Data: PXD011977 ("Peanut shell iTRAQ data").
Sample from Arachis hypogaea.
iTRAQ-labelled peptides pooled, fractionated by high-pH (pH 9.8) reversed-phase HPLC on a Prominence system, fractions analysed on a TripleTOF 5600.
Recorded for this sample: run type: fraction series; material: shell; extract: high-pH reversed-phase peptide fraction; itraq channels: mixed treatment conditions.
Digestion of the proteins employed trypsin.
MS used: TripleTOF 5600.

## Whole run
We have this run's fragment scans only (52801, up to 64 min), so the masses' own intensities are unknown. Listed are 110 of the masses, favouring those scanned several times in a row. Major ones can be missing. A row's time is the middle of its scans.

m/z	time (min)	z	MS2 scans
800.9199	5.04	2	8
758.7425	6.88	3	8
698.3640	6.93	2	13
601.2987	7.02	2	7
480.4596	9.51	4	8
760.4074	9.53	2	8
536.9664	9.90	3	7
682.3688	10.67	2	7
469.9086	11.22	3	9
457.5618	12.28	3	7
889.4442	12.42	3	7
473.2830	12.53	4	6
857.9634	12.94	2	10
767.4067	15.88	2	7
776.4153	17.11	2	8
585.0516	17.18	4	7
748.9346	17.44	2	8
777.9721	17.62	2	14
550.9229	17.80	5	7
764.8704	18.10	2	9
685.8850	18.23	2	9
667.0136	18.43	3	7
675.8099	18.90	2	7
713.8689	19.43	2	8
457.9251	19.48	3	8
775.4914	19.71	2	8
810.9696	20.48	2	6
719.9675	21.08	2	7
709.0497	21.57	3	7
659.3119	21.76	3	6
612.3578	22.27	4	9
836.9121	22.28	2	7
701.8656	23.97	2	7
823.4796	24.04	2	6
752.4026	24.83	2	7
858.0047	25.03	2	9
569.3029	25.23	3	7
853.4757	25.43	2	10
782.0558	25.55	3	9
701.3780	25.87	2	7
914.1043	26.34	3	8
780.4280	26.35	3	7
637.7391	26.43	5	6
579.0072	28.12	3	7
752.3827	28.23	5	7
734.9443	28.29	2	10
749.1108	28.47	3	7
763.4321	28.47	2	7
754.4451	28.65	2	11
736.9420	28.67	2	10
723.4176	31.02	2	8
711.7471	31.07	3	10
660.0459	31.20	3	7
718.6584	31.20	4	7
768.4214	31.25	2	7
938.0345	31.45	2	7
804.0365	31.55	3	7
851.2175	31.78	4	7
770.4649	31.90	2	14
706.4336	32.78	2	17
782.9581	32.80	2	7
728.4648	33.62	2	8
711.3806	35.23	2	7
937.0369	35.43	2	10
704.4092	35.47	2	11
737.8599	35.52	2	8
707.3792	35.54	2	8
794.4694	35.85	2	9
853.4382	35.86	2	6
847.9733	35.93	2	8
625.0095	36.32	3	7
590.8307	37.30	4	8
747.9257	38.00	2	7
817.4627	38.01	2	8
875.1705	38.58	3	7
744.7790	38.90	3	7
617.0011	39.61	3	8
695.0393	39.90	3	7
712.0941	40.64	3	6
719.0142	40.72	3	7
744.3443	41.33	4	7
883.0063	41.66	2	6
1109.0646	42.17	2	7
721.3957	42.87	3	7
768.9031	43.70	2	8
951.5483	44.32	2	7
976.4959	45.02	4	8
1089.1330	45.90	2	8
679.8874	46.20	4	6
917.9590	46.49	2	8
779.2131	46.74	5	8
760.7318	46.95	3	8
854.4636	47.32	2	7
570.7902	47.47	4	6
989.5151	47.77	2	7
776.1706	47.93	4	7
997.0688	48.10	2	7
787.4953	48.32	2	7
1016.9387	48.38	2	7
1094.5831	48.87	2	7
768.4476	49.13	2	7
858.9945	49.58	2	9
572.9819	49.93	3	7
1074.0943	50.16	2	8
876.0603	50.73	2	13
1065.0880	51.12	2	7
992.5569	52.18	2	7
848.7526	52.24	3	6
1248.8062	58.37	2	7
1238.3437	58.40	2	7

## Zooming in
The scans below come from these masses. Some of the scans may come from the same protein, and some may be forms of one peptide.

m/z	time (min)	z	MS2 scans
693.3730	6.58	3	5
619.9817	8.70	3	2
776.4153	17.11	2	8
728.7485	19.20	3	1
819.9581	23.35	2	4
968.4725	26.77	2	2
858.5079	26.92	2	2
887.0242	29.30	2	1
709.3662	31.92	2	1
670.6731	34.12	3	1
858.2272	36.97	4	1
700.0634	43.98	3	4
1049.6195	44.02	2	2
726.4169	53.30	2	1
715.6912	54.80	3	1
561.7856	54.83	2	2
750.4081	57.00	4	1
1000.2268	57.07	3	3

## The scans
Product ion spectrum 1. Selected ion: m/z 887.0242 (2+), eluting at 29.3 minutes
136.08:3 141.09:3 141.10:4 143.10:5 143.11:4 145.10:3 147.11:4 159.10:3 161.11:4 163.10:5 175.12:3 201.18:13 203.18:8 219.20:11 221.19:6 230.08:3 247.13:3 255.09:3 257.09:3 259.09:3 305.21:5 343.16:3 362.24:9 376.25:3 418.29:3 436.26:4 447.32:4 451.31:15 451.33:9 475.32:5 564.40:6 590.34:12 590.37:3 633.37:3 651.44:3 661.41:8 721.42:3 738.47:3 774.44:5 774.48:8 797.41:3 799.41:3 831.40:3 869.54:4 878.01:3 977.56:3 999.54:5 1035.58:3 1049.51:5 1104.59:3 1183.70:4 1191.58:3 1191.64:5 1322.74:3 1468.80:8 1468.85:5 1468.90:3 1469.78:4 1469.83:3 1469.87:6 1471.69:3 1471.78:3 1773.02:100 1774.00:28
Fragment assignments: y1 +K(itraq8) 451.31, y2 +I 564.40, y3 +S 651.44, y4 +S 738.47, y8 1183.70, b1 +(itraq8)-G 362.24, b2 +I 475.32, b3 +D 590.34, b5 +AI 774.48, b7 +NF 1035.58, b10 +SSI 1322.74, b8-H2O 1104.59, b9-H2O 1191.64, a2 447.32, prec-H2O++ 878.01
Shortlist:
1) (itraq8)-GIDAINFSSIK(itraq8) (0.99)
Source protein: Tr-type G domain-containing protein (Ahy_B03g061659, A0A444ZRF7)

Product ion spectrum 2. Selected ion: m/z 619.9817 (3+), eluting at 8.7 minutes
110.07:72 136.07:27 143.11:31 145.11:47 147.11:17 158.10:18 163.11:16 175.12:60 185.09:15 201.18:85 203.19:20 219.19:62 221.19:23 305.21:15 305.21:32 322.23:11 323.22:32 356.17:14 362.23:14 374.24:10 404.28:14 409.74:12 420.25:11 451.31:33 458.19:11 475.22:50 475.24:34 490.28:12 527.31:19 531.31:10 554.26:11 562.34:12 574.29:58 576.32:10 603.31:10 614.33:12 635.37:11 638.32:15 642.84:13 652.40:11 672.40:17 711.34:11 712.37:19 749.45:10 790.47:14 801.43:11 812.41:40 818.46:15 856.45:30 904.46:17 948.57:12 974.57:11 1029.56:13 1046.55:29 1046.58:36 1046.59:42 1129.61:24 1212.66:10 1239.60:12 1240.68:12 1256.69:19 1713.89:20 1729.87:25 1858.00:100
Fragment assignments: y1 +R 175.12, y4 +GQD 475.22, y5 +V 574.29, y6 +H 711.34, y7 +T 812.41, b1 +(itraq8)-V 404.28, b4 +REE 818.46, b4++ 409.74, b6 +LD 1046.58, b8++ +TH 642.84, y1-NH3 158.10, y4-NH3 458.19, b3-NH3 672.40, b4-NH3 801.43, b6-NH3 1029.56, b7-H2O 1129.61, b10-NH3++ 712.37, a4 790.47, prec-NH3+++ 614.33, immonium H 110.07, intact tag 305.21
Shortlist:
1) (itraq8)-VREELDTHVGQDR (0.99)
Source protein: Isoflavone 2'-hydroxylase (Ahy_A03g010335, A0A445DME7)

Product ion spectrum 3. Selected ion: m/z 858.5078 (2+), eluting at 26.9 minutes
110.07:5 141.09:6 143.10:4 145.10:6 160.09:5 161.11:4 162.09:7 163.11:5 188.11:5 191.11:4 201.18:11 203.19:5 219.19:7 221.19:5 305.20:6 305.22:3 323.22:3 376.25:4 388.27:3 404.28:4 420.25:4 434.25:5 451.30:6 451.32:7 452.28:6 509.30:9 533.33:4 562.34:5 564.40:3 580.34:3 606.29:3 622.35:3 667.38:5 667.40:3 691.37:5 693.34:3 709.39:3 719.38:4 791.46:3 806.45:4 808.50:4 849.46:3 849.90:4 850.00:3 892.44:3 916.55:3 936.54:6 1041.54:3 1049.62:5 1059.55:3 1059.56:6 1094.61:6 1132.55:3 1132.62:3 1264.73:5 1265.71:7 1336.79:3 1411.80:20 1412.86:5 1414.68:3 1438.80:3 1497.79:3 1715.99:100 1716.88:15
Fragment assignments: y1 +K(itraq8) 451.32, y3 +SE 667.40, y7 1094.61, y9 +GI 1264.73, b1 +(itraq8)-F 452.28, b2 +G 509.30, b5 +ISV 808.50, b6 +Q 936.54, b7 +L 1049.62, b9 +SE 1265.71, y2-H2O 562.34, prec-NH3++ 850.00
Shortlist:
1) (itraq8)-FGISVQLSEK(itraq8) (0.99)
Source protein: THO1-MOS11 C-terminal domain-containing protein (Ahy_B06g082135, A0A444YN04)

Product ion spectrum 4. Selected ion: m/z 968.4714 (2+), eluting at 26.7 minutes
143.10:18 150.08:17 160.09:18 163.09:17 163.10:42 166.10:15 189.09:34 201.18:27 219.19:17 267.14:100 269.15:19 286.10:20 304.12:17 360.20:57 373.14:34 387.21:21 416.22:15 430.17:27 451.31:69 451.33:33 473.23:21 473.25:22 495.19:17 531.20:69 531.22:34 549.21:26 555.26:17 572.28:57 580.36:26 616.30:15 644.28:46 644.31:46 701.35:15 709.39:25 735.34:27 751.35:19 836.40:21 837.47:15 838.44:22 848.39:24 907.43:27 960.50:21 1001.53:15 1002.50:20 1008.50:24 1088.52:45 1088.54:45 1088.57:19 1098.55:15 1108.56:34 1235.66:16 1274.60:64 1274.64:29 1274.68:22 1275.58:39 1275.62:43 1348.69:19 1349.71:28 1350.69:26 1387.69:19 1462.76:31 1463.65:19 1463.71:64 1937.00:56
Fragment assignments: y1 +K(itraq8) 451.31, y2 +E 580.36, y3 +E 709.39, y4 +E 838.44, y6 +SY 1088.54, y7 +W 1274.60, y8 +I 1387.69, b3 +(ac)-SSS 304.12, b6 +SGT 549.21, b8 +IW 848.39, b3-H2O 286.10, b4-H2O 373.14, b6-H2O 531.20, b7-H2O 644.28, a2 189.09
Shortlist:
1) (ac)-SSSSGTIWSYEEEK(itraq8) (0.99)
Source protein: Putative MYB-related protein 28 (MYB28, V5T6Q5)

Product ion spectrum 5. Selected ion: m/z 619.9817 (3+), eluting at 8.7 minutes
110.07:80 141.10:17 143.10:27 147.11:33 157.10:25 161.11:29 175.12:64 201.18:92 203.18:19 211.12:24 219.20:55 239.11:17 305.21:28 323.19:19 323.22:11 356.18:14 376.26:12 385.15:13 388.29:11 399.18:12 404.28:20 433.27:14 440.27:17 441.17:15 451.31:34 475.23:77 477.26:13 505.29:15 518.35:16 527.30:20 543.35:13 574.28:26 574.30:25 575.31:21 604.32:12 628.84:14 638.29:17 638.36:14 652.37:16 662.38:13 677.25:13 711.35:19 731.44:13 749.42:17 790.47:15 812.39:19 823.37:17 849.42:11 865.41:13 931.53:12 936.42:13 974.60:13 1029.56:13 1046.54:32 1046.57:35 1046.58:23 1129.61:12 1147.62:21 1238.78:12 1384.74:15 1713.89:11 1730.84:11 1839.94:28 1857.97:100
The same precursor as scan 2 and at about the same time. Recurring here: scan 2's b1, b6, y1, y4, y5 and y6.
Fragment assignments: y1 +R 175.12, y4 +GQD 475.23, y5 +V 574.30, y6 +H 711.35, y6++ 356.18, y7 +T 812.39, b1 +(itraq8)-V 404.28, b6 1046.58, b7 +T 1147.62, b2-NH3 543.35, b6-NH3 1029.56, b7-H2O 1129.61, prec 1857.97, immonium H 110.07
Shortlist:
1) (itraq8)-VREELDTHVGQDR (0.99)
Source protein: Isoflavone 2'-hydroxylase (Ahy_A03g010335, A0A445DME7)

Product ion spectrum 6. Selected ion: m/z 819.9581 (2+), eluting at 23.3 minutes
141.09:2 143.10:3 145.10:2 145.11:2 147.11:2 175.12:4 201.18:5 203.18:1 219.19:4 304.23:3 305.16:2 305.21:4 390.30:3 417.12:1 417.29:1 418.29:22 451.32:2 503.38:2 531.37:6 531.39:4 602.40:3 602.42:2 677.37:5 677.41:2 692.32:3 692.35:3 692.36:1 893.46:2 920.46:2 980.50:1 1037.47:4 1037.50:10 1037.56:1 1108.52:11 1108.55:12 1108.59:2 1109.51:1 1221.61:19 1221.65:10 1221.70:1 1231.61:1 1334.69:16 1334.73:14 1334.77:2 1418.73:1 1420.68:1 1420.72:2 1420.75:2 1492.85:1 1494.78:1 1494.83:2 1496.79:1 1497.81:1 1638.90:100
Fragment assignments: y1 +R 175.12, y7 677.37, y9 +SE 893.46, y11 +GS 1037.50, y12 +A 1108.52, y13 +I 1221.61, b1 +(itraq8)-L 418.29, b2 +I 531.37, b3 +A 602.42, y2-NH3 305.16, a1 390.30, a2 503.38, prec 1638.90, intact tag 305.21
Shortlist:
1) (itraq8)-LIAGSSEGGAAVFR (0.90)
Source protein: aspartate--tRNA ligase (Ahy_A06g030553, A0A445CWQ9)

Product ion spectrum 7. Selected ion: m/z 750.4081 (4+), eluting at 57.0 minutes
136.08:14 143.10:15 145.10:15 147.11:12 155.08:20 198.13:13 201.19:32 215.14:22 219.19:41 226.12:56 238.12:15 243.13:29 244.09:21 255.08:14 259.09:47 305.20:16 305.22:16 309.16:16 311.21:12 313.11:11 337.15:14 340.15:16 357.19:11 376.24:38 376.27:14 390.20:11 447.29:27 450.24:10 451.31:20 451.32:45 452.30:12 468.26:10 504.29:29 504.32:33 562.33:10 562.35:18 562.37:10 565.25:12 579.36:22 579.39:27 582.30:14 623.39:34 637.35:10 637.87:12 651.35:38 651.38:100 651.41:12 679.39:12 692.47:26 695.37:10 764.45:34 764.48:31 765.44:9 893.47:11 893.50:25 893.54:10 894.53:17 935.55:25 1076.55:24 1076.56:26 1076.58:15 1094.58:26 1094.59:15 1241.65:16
Fragment assignments: y1 +K(itraq8) 451.32, y3 +LQ 692.47, y5 +NE 935.55, b2 +(itraq8)-AA 447.29, b3 +G 504.32, b4 +F 651.38, b5 +I 764.45, b6 +E 893.50, b8 +NS 1094.58, b9 +F 1241.65, y2-NH3 562.35, b8-H2O 1076.56, internal PGA 226.12, internal FIE 390.20, intact tag 305.22
Shortlist:
1) (itraq8)-AAGFIENSFLELEPGAINELQK(itraq8) (0.45)
2) (itraq8)-AAGFIENSFLELEPGALNELQK(itraq8) (0.45)
I/L variants: identical fragment masses.
Source protein: Glycosyltransferase (Ahy_A02g009745, A0A445EHW0)

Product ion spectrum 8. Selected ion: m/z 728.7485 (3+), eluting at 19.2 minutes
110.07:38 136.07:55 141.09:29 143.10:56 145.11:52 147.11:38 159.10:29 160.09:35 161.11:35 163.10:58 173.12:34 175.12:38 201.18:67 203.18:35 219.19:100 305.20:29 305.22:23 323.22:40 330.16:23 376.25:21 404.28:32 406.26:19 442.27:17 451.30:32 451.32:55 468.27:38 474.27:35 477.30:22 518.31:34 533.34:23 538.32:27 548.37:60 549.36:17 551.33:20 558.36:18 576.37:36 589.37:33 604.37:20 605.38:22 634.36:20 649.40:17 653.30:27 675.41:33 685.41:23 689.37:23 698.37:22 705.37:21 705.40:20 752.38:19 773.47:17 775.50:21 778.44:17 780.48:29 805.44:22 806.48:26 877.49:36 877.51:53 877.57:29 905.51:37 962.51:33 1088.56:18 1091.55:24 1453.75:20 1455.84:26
Fragment assignments: none made
Shortlist: unidentified

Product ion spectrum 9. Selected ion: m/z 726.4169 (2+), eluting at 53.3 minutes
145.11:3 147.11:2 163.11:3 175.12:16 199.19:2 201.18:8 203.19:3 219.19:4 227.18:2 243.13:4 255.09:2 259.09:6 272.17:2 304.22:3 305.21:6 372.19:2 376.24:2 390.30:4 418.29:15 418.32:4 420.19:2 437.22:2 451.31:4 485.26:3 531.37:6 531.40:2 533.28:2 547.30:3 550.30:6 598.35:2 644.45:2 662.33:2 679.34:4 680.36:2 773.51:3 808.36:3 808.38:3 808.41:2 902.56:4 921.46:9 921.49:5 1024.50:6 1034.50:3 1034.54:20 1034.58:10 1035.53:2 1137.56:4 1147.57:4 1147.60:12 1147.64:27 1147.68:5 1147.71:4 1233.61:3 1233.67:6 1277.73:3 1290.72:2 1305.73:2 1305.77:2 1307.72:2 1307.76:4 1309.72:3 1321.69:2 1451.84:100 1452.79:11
Fragment assignments: y1 +R 175.12, y3 +FD 437.22, y4 +L 550.30, y5 +E 679.34, y6 +E 808.38, y7 +L 921.46, y8 +L 1034.54, b1 +(itraq8)-I 418.29, b2 +L 531.37, b4 +LE 773.51, b5 +E 902.56, b8 +LFD 1277.73, y3-NH3 420.19, y4-NH3 533.28, a1 390.30, prec 1451.84, internal LLEE 485.26, intact tag 305.21
Shortlist:
1) (itraq8)-ILLEELFDR (0.99)
Source protein: Protein RETICULATA-RELATED 1 (Ahy_B10g101376, A0A444WZF6)

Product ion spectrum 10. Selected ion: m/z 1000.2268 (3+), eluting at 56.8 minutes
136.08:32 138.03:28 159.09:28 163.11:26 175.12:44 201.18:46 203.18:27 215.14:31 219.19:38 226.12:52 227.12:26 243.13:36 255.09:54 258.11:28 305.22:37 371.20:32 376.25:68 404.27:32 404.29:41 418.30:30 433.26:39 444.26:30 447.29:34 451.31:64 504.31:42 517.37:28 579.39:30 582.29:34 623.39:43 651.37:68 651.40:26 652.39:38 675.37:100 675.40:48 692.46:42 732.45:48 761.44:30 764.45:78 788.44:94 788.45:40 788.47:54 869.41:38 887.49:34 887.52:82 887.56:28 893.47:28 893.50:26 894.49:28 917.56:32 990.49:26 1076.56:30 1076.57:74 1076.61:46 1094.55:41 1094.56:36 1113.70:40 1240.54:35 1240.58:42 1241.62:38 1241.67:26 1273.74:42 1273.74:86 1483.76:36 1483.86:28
Fragment assignments: y1 +K(itraq8) 451.31, y2 +Q 579.39, y3 +L 692.46, y9 1273.74, b1 +(itraq8)-A 376.25, b2 +A 447.29, b3 +G 504.31, b4 +F 651.37, b5 +I 764.45, b6 +E 893.50, b8 +NS 1094.56, b9 +F 1241.62, b11 +LE 1483.76, b7-NH3 990.49, b8-H2O 1076.57, internal PGA 226.12, internal PGAINE 582.29
Shortlist:
1) (itraq8)-AAGFIENSFLELEPGAINELQK(itraq8) (0.50)
2) (itraq8)-AAGFIENSFLELEPGALNELQK(itraq8) (0.50)
I/L variants: identical fragment masses.
Source protein: Glycosyltransferase (Ahy_A02g009745, A0A445EHW0)

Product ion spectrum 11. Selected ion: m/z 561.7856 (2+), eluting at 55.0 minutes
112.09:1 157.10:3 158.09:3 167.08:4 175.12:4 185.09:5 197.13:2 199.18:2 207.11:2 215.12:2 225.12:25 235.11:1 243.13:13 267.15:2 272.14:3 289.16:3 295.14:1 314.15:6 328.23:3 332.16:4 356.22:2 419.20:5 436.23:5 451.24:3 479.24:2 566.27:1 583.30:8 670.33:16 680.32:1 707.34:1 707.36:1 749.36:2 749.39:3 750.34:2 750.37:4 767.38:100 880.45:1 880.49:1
Fragment assignments: y1 +R 175.12, y3 +GG 289.16, y4 +F 436.23, y5 +F 583.30, y6 +S 670.33, y7 +P 767.38, y8 +I 880.45, b2 +(ac)-SL 243.13, b3 +I 356.22, y1-NH3 158.09, y2-NH3 215.12, y3-NH3 272.14, y4-NH3 419.20, y5-NH3 566.27, y7-H2O 749.36, y7-NH3 750.37, b2-H2O 225.12, a3 328.23, internal PS-CO 157.10, internal PS-H2O 167.08, internal PS 185.09, internal FF-CO 267.15, internal FF 295.14, internal PSF-H2O 314.15, internal PSF 332.16, immonium R-NH3 112.09
Shortlist:
1) (ac)-SLIPSFFGGR (0.99)
Source protein: SHSP domain-containing protein (Ahy_A03g011517, A0A445DQZ1)

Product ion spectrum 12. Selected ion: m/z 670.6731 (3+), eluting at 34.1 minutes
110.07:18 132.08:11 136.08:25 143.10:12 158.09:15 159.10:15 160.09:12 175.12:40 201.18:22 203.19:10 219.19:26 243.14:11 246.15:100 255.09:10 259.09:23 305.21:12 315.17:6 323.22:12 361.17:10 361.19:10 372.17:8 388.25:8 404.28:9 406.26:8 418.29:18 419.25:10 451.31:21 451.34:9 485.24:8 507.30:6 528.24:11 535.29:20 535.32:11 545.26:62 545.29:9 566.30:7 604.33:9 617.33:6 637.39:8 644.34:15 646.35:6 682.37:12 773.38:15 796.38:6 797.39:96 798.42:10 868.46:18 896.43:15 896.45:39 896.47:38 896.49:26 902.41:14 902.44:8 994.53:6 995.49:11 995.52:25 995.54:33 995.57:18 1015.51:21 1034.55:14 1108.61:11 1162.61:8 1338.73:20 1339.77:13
Fragment assignments: y1 +R 175.12, y2 +A 246.15, y3 +N(deam) 361.19, y5 +PS 545.26, y6 +V 644.34, y7 +E 773.38, y8 +E 902.41, y9 +I 1015.51, b1 +(itraq8)-T 406.26, b3 +EF 682.37, b4 +D 797.39, b5 +V 896.47, b6 +V 995.54, b7 +I 1108.61, y1-NH3 158.09, y5-NH3 528.24, a2 507.30, a5 868.46, internal IE 243.14, internal EE 259.09
Shortlist:
1) (itraq8)-TEFDVVIEEVPSN(deam)AR (0.99)
Source protein: Ribosomal protein L7/L12 C-terminal domain-containing protein (Ahy_B10g101663, A0A444X018)

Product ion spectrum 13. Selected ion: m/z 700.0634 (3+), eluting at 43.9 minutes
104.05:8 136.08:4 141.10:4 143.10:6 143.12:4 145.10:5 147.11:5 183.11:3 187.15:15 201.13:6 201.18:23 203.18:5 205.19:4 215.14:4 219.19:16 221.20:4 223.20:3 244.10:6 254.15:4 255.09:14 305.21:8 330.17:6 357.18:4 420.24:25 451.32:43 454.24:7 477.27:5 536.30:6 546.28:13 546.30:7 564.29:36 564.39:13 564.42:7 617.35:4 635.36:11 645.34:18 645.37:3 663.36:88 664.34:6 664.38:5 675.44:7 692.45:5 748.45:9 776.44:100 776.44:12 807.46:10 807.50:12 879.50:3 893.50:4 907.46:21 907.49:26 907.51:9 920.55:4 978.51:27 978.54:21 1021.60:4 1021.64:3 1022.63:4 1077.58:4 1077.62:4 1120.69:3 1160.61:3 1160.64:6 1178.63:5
Fragment assignments: y1 +K(itraq8) 451.32, y2 +L 564.39, y3 +Q 692.45, y4 +D 807.50, y5 +L 920.55, y7 +VT 1120.69, b1 +(itraq8)-D 420.24, b2 +G 477.27, b3 +S 564.29, b4 +V 663.36, b5 +L 776.44, b6 +M 907.49, b7 +A 978.51, b8 +V 1077.58, b9 +T 1178.63, y3-NH3 675.44, b3-H2O 546.28, b4-H2O 645.34, b9-H2O 1160.64, a3 536.30, a5 748.45, internal TL-CO 187.15, internal TL 215.14, internal TLD 330.17, immonium M 104.05, intact tag 305.21
Shortlist:
1) (itraq8)-DGSVLMAVTLDQLK(itraq8) (0.99)
Source protein: 4-hydroxy-3-methylbut-2-en-1-yl diphosphate synthase (ferredoxin), chloroplastic (Ahy_A08g039301, A0A445BVW2)

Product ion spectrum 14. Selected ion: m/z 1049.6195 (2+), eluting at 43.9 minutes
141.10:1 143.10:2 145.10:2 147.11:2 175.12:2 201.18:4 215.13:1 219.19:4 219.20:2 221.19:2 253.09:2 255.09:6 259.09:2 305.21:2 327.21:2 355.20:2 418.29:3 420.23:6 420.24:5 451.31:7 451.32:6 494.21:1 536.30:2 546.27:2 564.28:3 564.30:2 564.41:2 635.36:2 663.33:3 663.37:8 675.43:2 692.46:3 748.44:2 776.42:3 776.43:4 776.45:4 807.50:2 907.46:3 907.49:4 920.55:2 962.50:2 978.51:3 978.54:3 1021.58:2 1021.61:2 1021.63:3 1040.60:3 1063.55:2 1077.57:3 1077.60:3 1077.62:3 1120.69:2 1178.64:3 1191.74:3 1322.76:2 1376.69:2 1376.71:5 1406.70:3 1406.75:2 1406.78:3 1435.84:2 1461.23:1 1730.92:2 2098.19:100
Same neutral mass as scan 13, in a different charge state and at about the same time. Recurring here: that scan's b6, b7, b8, b9, y1, y3, y4 and y7.
Fragment assignments: y1 +K(itraq8) 451.32, y2 +L 564.41, y3 +Q 692.46, y4 +D 807.50, y6 +TL 1021.61, y7 +V 1120.69, y8 +A 1191.74, y9 +M 1322.76, y10 +L 1435.84, b1 +(itraq8)-D 420.24, b3 +GS 564.30, b4 +V 663.37, b5 +L 776.45, b6 +M 907.49, b7 +A 978.51, b8 +V 1077.60, b9 +T 1178.64, b11 +LD 1406.75, y3-NH3 675.43, b3-H2O 546.27, a3 536.30, prec-H2O++ 1040.60
Shortlist:
1) (itraq8)-DGSVLMAVTLDQLK(itraq8) (0.99)
Source protein: 4-hydroxy-3-methylbut-2-en-1-yl diphosphate synthase (ferredoxin), chloroplastic (Ahy_A08g039301, A0A445BVW2)

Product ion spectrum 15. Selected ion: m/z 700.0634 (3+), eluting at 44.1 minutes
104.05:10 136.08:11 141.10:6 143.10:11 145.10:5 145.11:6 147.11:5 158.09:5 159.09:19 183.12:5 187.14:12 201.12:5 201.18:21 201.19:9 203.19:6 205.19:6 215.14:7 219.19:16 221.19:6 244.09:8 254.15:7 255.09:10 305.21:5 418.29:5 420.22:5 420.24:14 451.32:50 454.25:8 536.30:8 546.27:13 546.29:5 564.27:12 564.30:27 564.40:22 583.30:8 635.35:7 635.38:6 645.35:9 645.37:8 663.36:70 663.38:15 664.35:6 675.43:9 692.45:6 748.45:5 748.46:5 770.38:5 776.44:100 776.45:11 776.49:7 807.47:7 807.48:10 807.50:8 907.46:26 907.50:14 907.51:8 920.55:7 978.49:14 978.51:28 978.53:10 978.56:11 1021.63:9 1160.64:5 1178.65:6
Same precursor as scan 13 and at about the same time. Recurring here: scan 13's b6, b7, b9, y1, y2, y3, y4 and y5.
Fragment assignments: y1 +K(itraq8) 451.32, y2 +L 564.40, y3 +Q 692.45, y4 +D 807.48, y5 +L 920.55, y6 +T 1021.63, b1 +(itraq8)-D 420.24, b3 +GS 564.30, b4 +V 663.36, b5 +L 776.45, b6 +M 907.50, b7 +A 978.53, b9 +VT 1178.65, y3-NH3 675.43, b3-H2O 546.27, b4-H2O 645.35, b9-H2O 1160.64, a3 536.30, immonium M 104.05
Shortlist:
1) (itraq8)-DGSVLMAVTLDQLK(itraq8) (0.99)
Source protein: 4-hydroxy-3-methylbut-2-en-1-yl diphosphate synthase (ferredoxin), chloroplastic (Ahy_A08g039301, A0A445BVW2)

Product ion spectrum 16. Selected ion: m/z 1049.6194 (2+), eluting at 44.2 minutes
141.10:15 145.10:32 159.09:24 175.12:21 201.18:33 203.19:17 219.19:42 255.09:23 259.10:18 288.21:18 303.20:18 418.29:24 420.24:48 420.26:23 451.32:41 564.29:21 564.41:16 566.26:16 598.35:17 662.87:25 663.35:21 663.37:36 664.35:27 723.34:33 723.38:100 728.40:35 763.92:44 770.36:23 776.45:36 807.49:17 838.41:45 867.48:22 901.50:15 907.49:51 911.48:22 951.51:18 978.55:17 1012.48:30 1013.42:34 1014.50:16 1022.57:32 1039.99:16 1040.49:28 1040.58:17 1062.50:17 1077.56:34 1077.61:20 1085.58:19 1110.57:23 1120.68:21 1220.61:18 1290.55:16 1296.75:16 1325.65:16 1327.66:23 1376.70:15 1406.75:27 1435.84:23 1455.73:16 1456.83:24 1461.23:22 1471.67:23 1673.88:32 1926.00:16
The same precursor as scan 14 and at about the same time. Recurring here: scan 14's b5, b6, b11, y1, y2, y4, y7 and y10.
Fragment assignments: y1 +K(itraq8) 451.32, y2 +L 564.41, y4 +DQ 807.49, y7 +VTL 1120.68, y10 +LMA 1435.84, b1 +(itraq8)-D 420.24, b3 +GS 564.29, b4 +V 663.37, b5 +L 776.45, b6 +M 907.49, b11 1406.75
Shortlist:
1) (itraq8)-DGSVLMAVTLDQLK(itraq8) (0.99)
Source protein: 4-hydroxy-3-methylbut-2-en-1-yl diphosphate synthase (ferredoxin), chloroplastic (Ahy_A08g039301, A0A445BVW2)

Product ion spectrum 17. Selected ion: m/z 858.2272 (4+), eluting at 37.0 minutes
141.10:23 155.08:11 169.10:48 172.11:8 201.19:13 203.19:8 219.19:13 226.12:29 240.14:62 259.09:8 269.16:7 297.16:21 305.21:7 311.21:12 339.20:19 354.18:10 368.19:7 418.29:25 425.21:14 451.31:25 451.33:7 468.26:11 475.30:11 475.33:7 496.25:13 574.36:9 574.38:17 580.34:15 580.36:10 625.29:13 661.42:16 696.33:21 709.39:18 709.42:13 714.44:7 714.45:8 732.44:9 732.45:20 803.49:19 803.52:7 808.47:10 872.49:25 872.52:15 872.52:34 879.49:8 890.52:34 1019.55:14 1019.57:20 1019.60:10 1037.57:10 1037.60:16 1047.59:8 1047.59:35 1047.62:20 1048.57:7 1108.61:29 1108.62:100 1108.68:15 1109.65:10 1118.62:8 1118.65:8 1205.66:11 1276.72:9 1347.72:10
Fragment assignments: y1 +K(itraq8) 451.31, y2 +E 580.36, y3 +E 709.39, y4 +V 808.47, y5 +A 879.49, y7 +PA 1047.59, y8 +A 1118.65, b1 +(itraq8)-L 418.29, b2 +G 475.33, b3 +V 574.38, b4 +S 661.42, b5 +A 732.45, b6 +A 803.49, b7 +S 890.52, b8 +F 1037.60, b9 +A 1108.62, b10 +P 1205.66, b11 +A 1276.72, b12 +A 1347.72, b5-H2O 714.44, b7-H2O 872.52, b8-H2O 1019.57, internal AAPG 297.16, internal PAAV 339.20, internal PGAAG 354.18, internal PGAAGA 425.21
Shortlist:
1) (itraq8)-LGVSAASFAPAAVVAAPGAAGAAEAPAAVEEK(itraq8) (0.99)
Source protein: Ribosomal protein L7/L12 C-terminal domain-containing protein (Ahy_B10g101663, A0A444X018)

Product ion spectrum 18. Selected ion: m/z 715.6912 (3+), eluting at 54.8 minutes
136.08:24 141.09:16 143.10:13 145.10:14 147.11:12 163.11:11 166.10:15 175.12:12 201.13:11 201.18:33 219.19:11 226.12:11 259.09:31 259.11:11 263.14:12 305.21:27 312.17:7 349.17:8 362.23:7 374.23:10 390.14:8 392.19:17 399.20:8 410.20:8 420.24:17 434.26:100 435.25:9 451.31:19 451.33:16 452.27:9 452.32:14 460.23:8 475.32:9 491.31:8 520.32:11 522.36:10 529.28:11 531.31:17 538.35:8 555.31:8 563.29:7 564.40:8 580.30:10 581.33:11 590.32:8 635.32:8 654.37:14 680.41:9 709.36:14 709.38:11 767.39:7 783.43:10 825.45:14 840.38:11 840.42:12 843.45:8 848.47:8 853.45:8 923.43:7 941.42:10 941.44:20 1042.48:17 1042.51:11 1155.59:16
Fragment assignments: y1 +R 175.12, y4 +EYI 580.30, y5 +E 709.36, y6 +M 840.38, y7 +T 941.44, y8 +T 1042.48, y9 +L 1155.59, b1 +(itraq8)-E 434.26, b2 +P 531.31, b5 +PQS 843.45, y4-NH3 563.29, y7-H2O 923.43, b5-H2O 825.45, internal PPQS 410.20, immonium Y 136.08, intact tag 305.21
Shortlist:
1) (itraq8)-EPPQSFLTTMEEYIR (0.99)
Source protein: ENTH domain-containing protein (Ahy_B03g061920, A0A444ZSD6)

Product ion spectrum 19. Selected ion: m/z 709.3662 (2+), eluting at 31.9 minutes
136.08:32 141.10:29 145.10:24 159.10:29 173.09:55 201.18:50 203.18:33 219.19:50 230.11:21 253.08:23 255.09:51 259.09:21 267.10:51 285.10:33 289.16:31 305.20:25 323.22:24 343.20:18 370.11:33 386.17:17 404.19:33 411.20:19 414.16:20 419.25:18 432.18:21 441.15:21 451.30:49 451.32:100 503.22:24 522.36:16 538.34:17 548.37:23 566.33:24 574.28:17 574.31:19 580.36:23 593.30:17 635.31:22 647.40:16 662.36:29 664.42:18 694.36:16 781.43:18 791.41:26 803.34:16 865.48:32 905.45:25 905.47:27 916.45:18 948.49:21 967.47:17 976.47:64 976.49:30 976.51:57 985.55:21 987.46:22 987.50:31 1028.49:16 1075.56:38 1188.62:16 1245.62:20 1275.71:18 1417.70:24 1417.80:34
Fragment assignments: y2 +GP 173.09, y3 +G 230.11, y4 +L 343.20, b3 +(itraq8)-EDI 662.36, b4 +E 791.41, b5 +N 905.45, b6 +A 976.49, b7 +V 1075.56, b8 +L 1188.62, y10-NH3 967.47
Shortlist:
1) (itraq8)-EDIENAVLGGP (0.99)
Source protein: Uncharacterized protein (Ahy_A05g021883, A0A445CZ01)

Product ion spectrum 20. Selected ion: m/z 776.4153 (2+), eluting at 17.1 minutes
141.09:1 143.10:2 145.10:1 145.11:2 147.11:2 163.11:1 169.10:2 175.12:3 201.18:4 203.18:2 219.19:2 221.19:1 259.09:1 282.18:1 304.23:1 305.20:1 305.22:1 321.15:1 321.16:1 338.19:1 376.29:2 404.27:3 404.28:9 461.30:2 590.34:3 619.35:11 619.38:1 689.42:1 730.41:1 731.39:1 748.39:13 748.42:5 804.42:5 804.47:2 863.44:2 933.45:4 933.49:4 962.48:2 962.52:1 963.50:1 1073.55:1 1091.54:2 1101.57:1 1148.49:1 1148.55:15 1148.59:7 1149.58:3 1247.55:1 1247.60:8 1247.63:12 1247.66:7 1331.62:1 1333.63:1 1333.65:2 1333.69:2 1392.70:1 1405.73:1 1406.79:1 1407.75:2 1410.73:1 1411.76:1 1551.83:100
Fragment assignments: y1 +R 175.12, y5 619.35, y6 +E 748.39, y7 +D 863.44, y8 +V 962.48, y9 +E 1091.54, y10 +G 1148.55, b1 +(itraq8)-V 404.28, b2 +G 461.30, b3 +E 590.34, b4 +V 689.42, b5 +D 804.42, b6 +E 933.49, b8 +PA 1101.57, y2-NH3 321.15, a1 376.29, prec 1551.83, internal PAI 282.18
Shortlist:
1) (itraq8)-VGEVDEPAIYR (0.99)
Source protein: Dolichyl-diphosphooligosaccharide--protein glycosyltransferase 48 kDa subunit (Ahy_B03g068147, A0A445A8R7)

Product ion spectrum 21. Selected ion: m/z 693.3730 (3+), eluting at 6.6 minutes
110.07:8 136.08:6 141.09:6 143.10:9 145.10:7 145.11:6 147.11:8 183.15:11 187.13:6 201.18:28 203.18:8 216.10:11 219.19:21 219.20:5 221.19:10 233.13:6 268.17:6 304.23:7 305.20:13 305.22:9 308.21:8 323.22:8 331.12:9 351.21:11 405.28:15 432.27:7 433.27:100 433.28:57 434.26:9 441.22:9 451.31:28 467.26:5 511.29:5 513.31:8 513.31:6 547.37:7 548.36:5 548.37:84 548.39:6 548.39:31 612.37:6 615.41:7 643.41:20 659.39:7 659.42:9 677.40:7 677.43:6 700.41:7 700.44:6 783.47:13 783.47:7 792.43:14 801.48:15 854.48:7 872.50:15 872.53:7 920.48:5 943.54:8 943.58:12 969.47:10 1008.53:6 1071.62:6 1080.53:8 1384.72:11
Fragment assignments: y1 +K(itraq8) 451.31, y2 +P 548.37, y4 +DE 792.43, y5 +Q 920.48, b1 +(itraq8)-Q 433.27, b3 +PI 643.41, b4 +G 700.44, b5 +T 801.48, b6 +A 872.53, b7 +A 943.54, b8 +Q 1071.62, y3-H2O 659.42, b2-NH3 513.31, b5-H2O 783.47, b11-NH3 1384.72, a1 405.28, a3 615.41, internal QS 216.10, internal PIG 268.17, internal SQD 331.12, internal PIGTAA 511.29
Shortlist:
1) (itraq8)-QPIGTAAQSQDEPK(itraq8) (0.99)
Source protein: Aquaporin (Ahy_B07g087877, A0A444YD85)

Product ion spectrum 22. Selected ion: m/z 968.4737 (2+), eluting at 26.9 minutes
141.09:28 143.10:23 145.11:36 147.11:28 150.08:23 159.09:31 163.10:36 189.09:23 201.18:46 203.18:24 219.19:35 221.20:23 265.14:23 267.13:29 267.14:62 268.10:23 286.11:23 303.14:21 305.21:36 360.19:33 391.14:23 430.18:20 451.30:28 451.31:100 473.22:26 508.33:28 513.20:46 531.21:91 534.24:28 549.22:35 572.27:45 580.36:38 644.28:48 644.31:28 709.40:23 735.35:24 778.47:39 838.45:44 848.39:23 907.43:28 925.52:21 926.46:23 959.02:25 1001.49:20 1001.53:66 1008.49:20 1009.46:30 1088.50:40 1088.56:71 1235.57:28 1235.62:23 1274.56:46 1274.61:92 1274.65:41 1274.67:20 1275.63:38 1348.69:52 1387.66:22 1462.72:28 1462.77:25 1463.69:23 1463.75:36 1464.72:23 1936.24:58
The same precursor as scan 4 and at about the same time. Shared peaks include scan 4's b6, b8, y1, y2, y3, y4, y6 and y7.
Fragment assignments: y1 +K(itraq8) 451.31, y2 +E 580.36, y3 +E 709.40, y4 +E 838.45, y5 +Y 1001.49, y6 +S 1088.56, y7 +W 1274.61, b4 391.14, b6 +GT 549.22, b8 +IW 848.39, b6-H2O 531.21, a2 189.09, immonium W 159.09, intact tag 305.21
Shortlist:
1) (ac)-SSSSGTIWSYEEEK(itraq8) (0.99)
Source protein: Putative MYB-related protein 28 (MYB28, V5T6Q5)

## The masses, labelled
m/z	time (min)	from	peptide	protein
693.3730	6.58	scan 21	(itraq8)-QPIGTAAQSQDEPK(itraq8)	Aquaporin (A0A444YD85)
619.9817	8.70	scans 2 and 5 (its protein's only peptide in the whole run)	(itraq8)-VREELDTHVGQDR	Isoflavone 2'-hydroxylase (A0A445DME7) (rests on one peptide)
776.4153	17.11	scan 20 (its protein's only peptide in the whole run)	(itraq8)-VGEVDEPAIYR	Dolichyl-diphosphooligosaccharide--protein glycosyltransferase 48 kDa subunit (A0A445A8R7) (rests on one peptide)
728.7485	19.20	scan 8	not assigned	-
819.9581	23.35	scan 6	(itraq8)-LIAGSSEGGAAVFR	aspartate--tRNA ligase (A0A445CWQ9)
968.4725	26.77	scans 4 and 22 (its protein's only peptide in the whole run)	(ac)-SSSSGTIWSYEEEK(itraq8)	MYB28 (rests on one peptide)
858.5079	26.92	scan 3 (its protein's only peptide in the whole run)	(itraq8)-FGISVQLSEK(itraq8)	THO1-MOS11 C-terminal domain-containing protein (A0A444YN04) (rests on one peptide)
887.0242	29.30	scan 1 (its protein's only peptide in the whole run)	(itraq8)-GIDAINFSSIK(itraq8)	Tr-type G domain-containing protein (A0A444ZRF7) (rests on one peptide)
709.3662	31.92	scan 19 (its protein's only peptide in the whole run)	(itraq8)-EDIENAVLGGP	Uncharacterized protein (A0A445CZ01) (rests on one peptide)
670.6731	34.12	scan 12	(itraq8)-TEFDVVIEEVPSN(deam)AR	Ribosomal protein L7/L12 C-terminal domain-containing protein (A0A444X018)
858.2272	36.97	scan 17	(itraq8)-LGVSAASFAPAAVVAAPGAAGAAEAPAAVEEK(itraq8)	Ribosomal protein L7/L12 C-terminal domain-containing protein (A0A444X018)
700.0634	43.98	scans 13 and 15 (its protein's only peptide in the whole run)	(itraq8)-DGSVLMAVTLDQLK(itraq8)	4-hydroxy-3-methylbut-2-en-1-yl diphosphate synthase (ferredoxin), chloroplastic (A0A445BVW2) (rests on one peptide)
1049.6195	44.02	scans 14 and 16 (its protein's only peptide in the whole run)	(itraq8)-DGSVLMAVTLDQLK(itraq8)	4-hydroxy-3-methylbut-2-en-1-yl diphosphate synthase (ferredoxin), chloroplastic (A0A445BVW2) (rests on one peptide)
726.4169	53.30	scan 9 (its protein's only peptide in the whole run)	(itraq8)-ILLEELFDR	Protein RETICULATA-RELATED 1 (A0A444WZF6) (rests on one peptide)
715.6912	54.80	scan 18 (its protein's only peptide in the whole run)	(itraq8)-EPPQSFLTTMEEYIR	ENTH domain-containing protein (A0A444ZSD6) (rests on one peptide)
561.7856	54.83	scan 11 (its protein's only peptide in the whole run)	(ac)-SLIPSFFGGR	SHSP domain-containing protein (A0A445DQZ1) (rests on one peptide)
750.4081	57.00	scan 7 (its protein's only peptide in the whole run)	(itraq8)-AAGFIENSFLELEPGAINELQK(itraq8) (I or L uncertain)	Glycosyltransferase (A0A445EHW0) (rests on one peptide)
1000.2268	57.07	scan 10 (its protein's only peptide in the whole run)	(itraq8)-AAGFIENSFLELEPGAINELQK(itraq8) (I or L uncertain)	Glycosyltransferase (A0A445EHW0) (rests on one peptide)

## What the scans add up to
- Scans 12 and 17: 2 peptides of Ribosomal protein L7/L12 C-terminal domain-containing protein (Ahy_B10g101663, A0A444X018). These scans cover residues 167-213 of its 268 residues.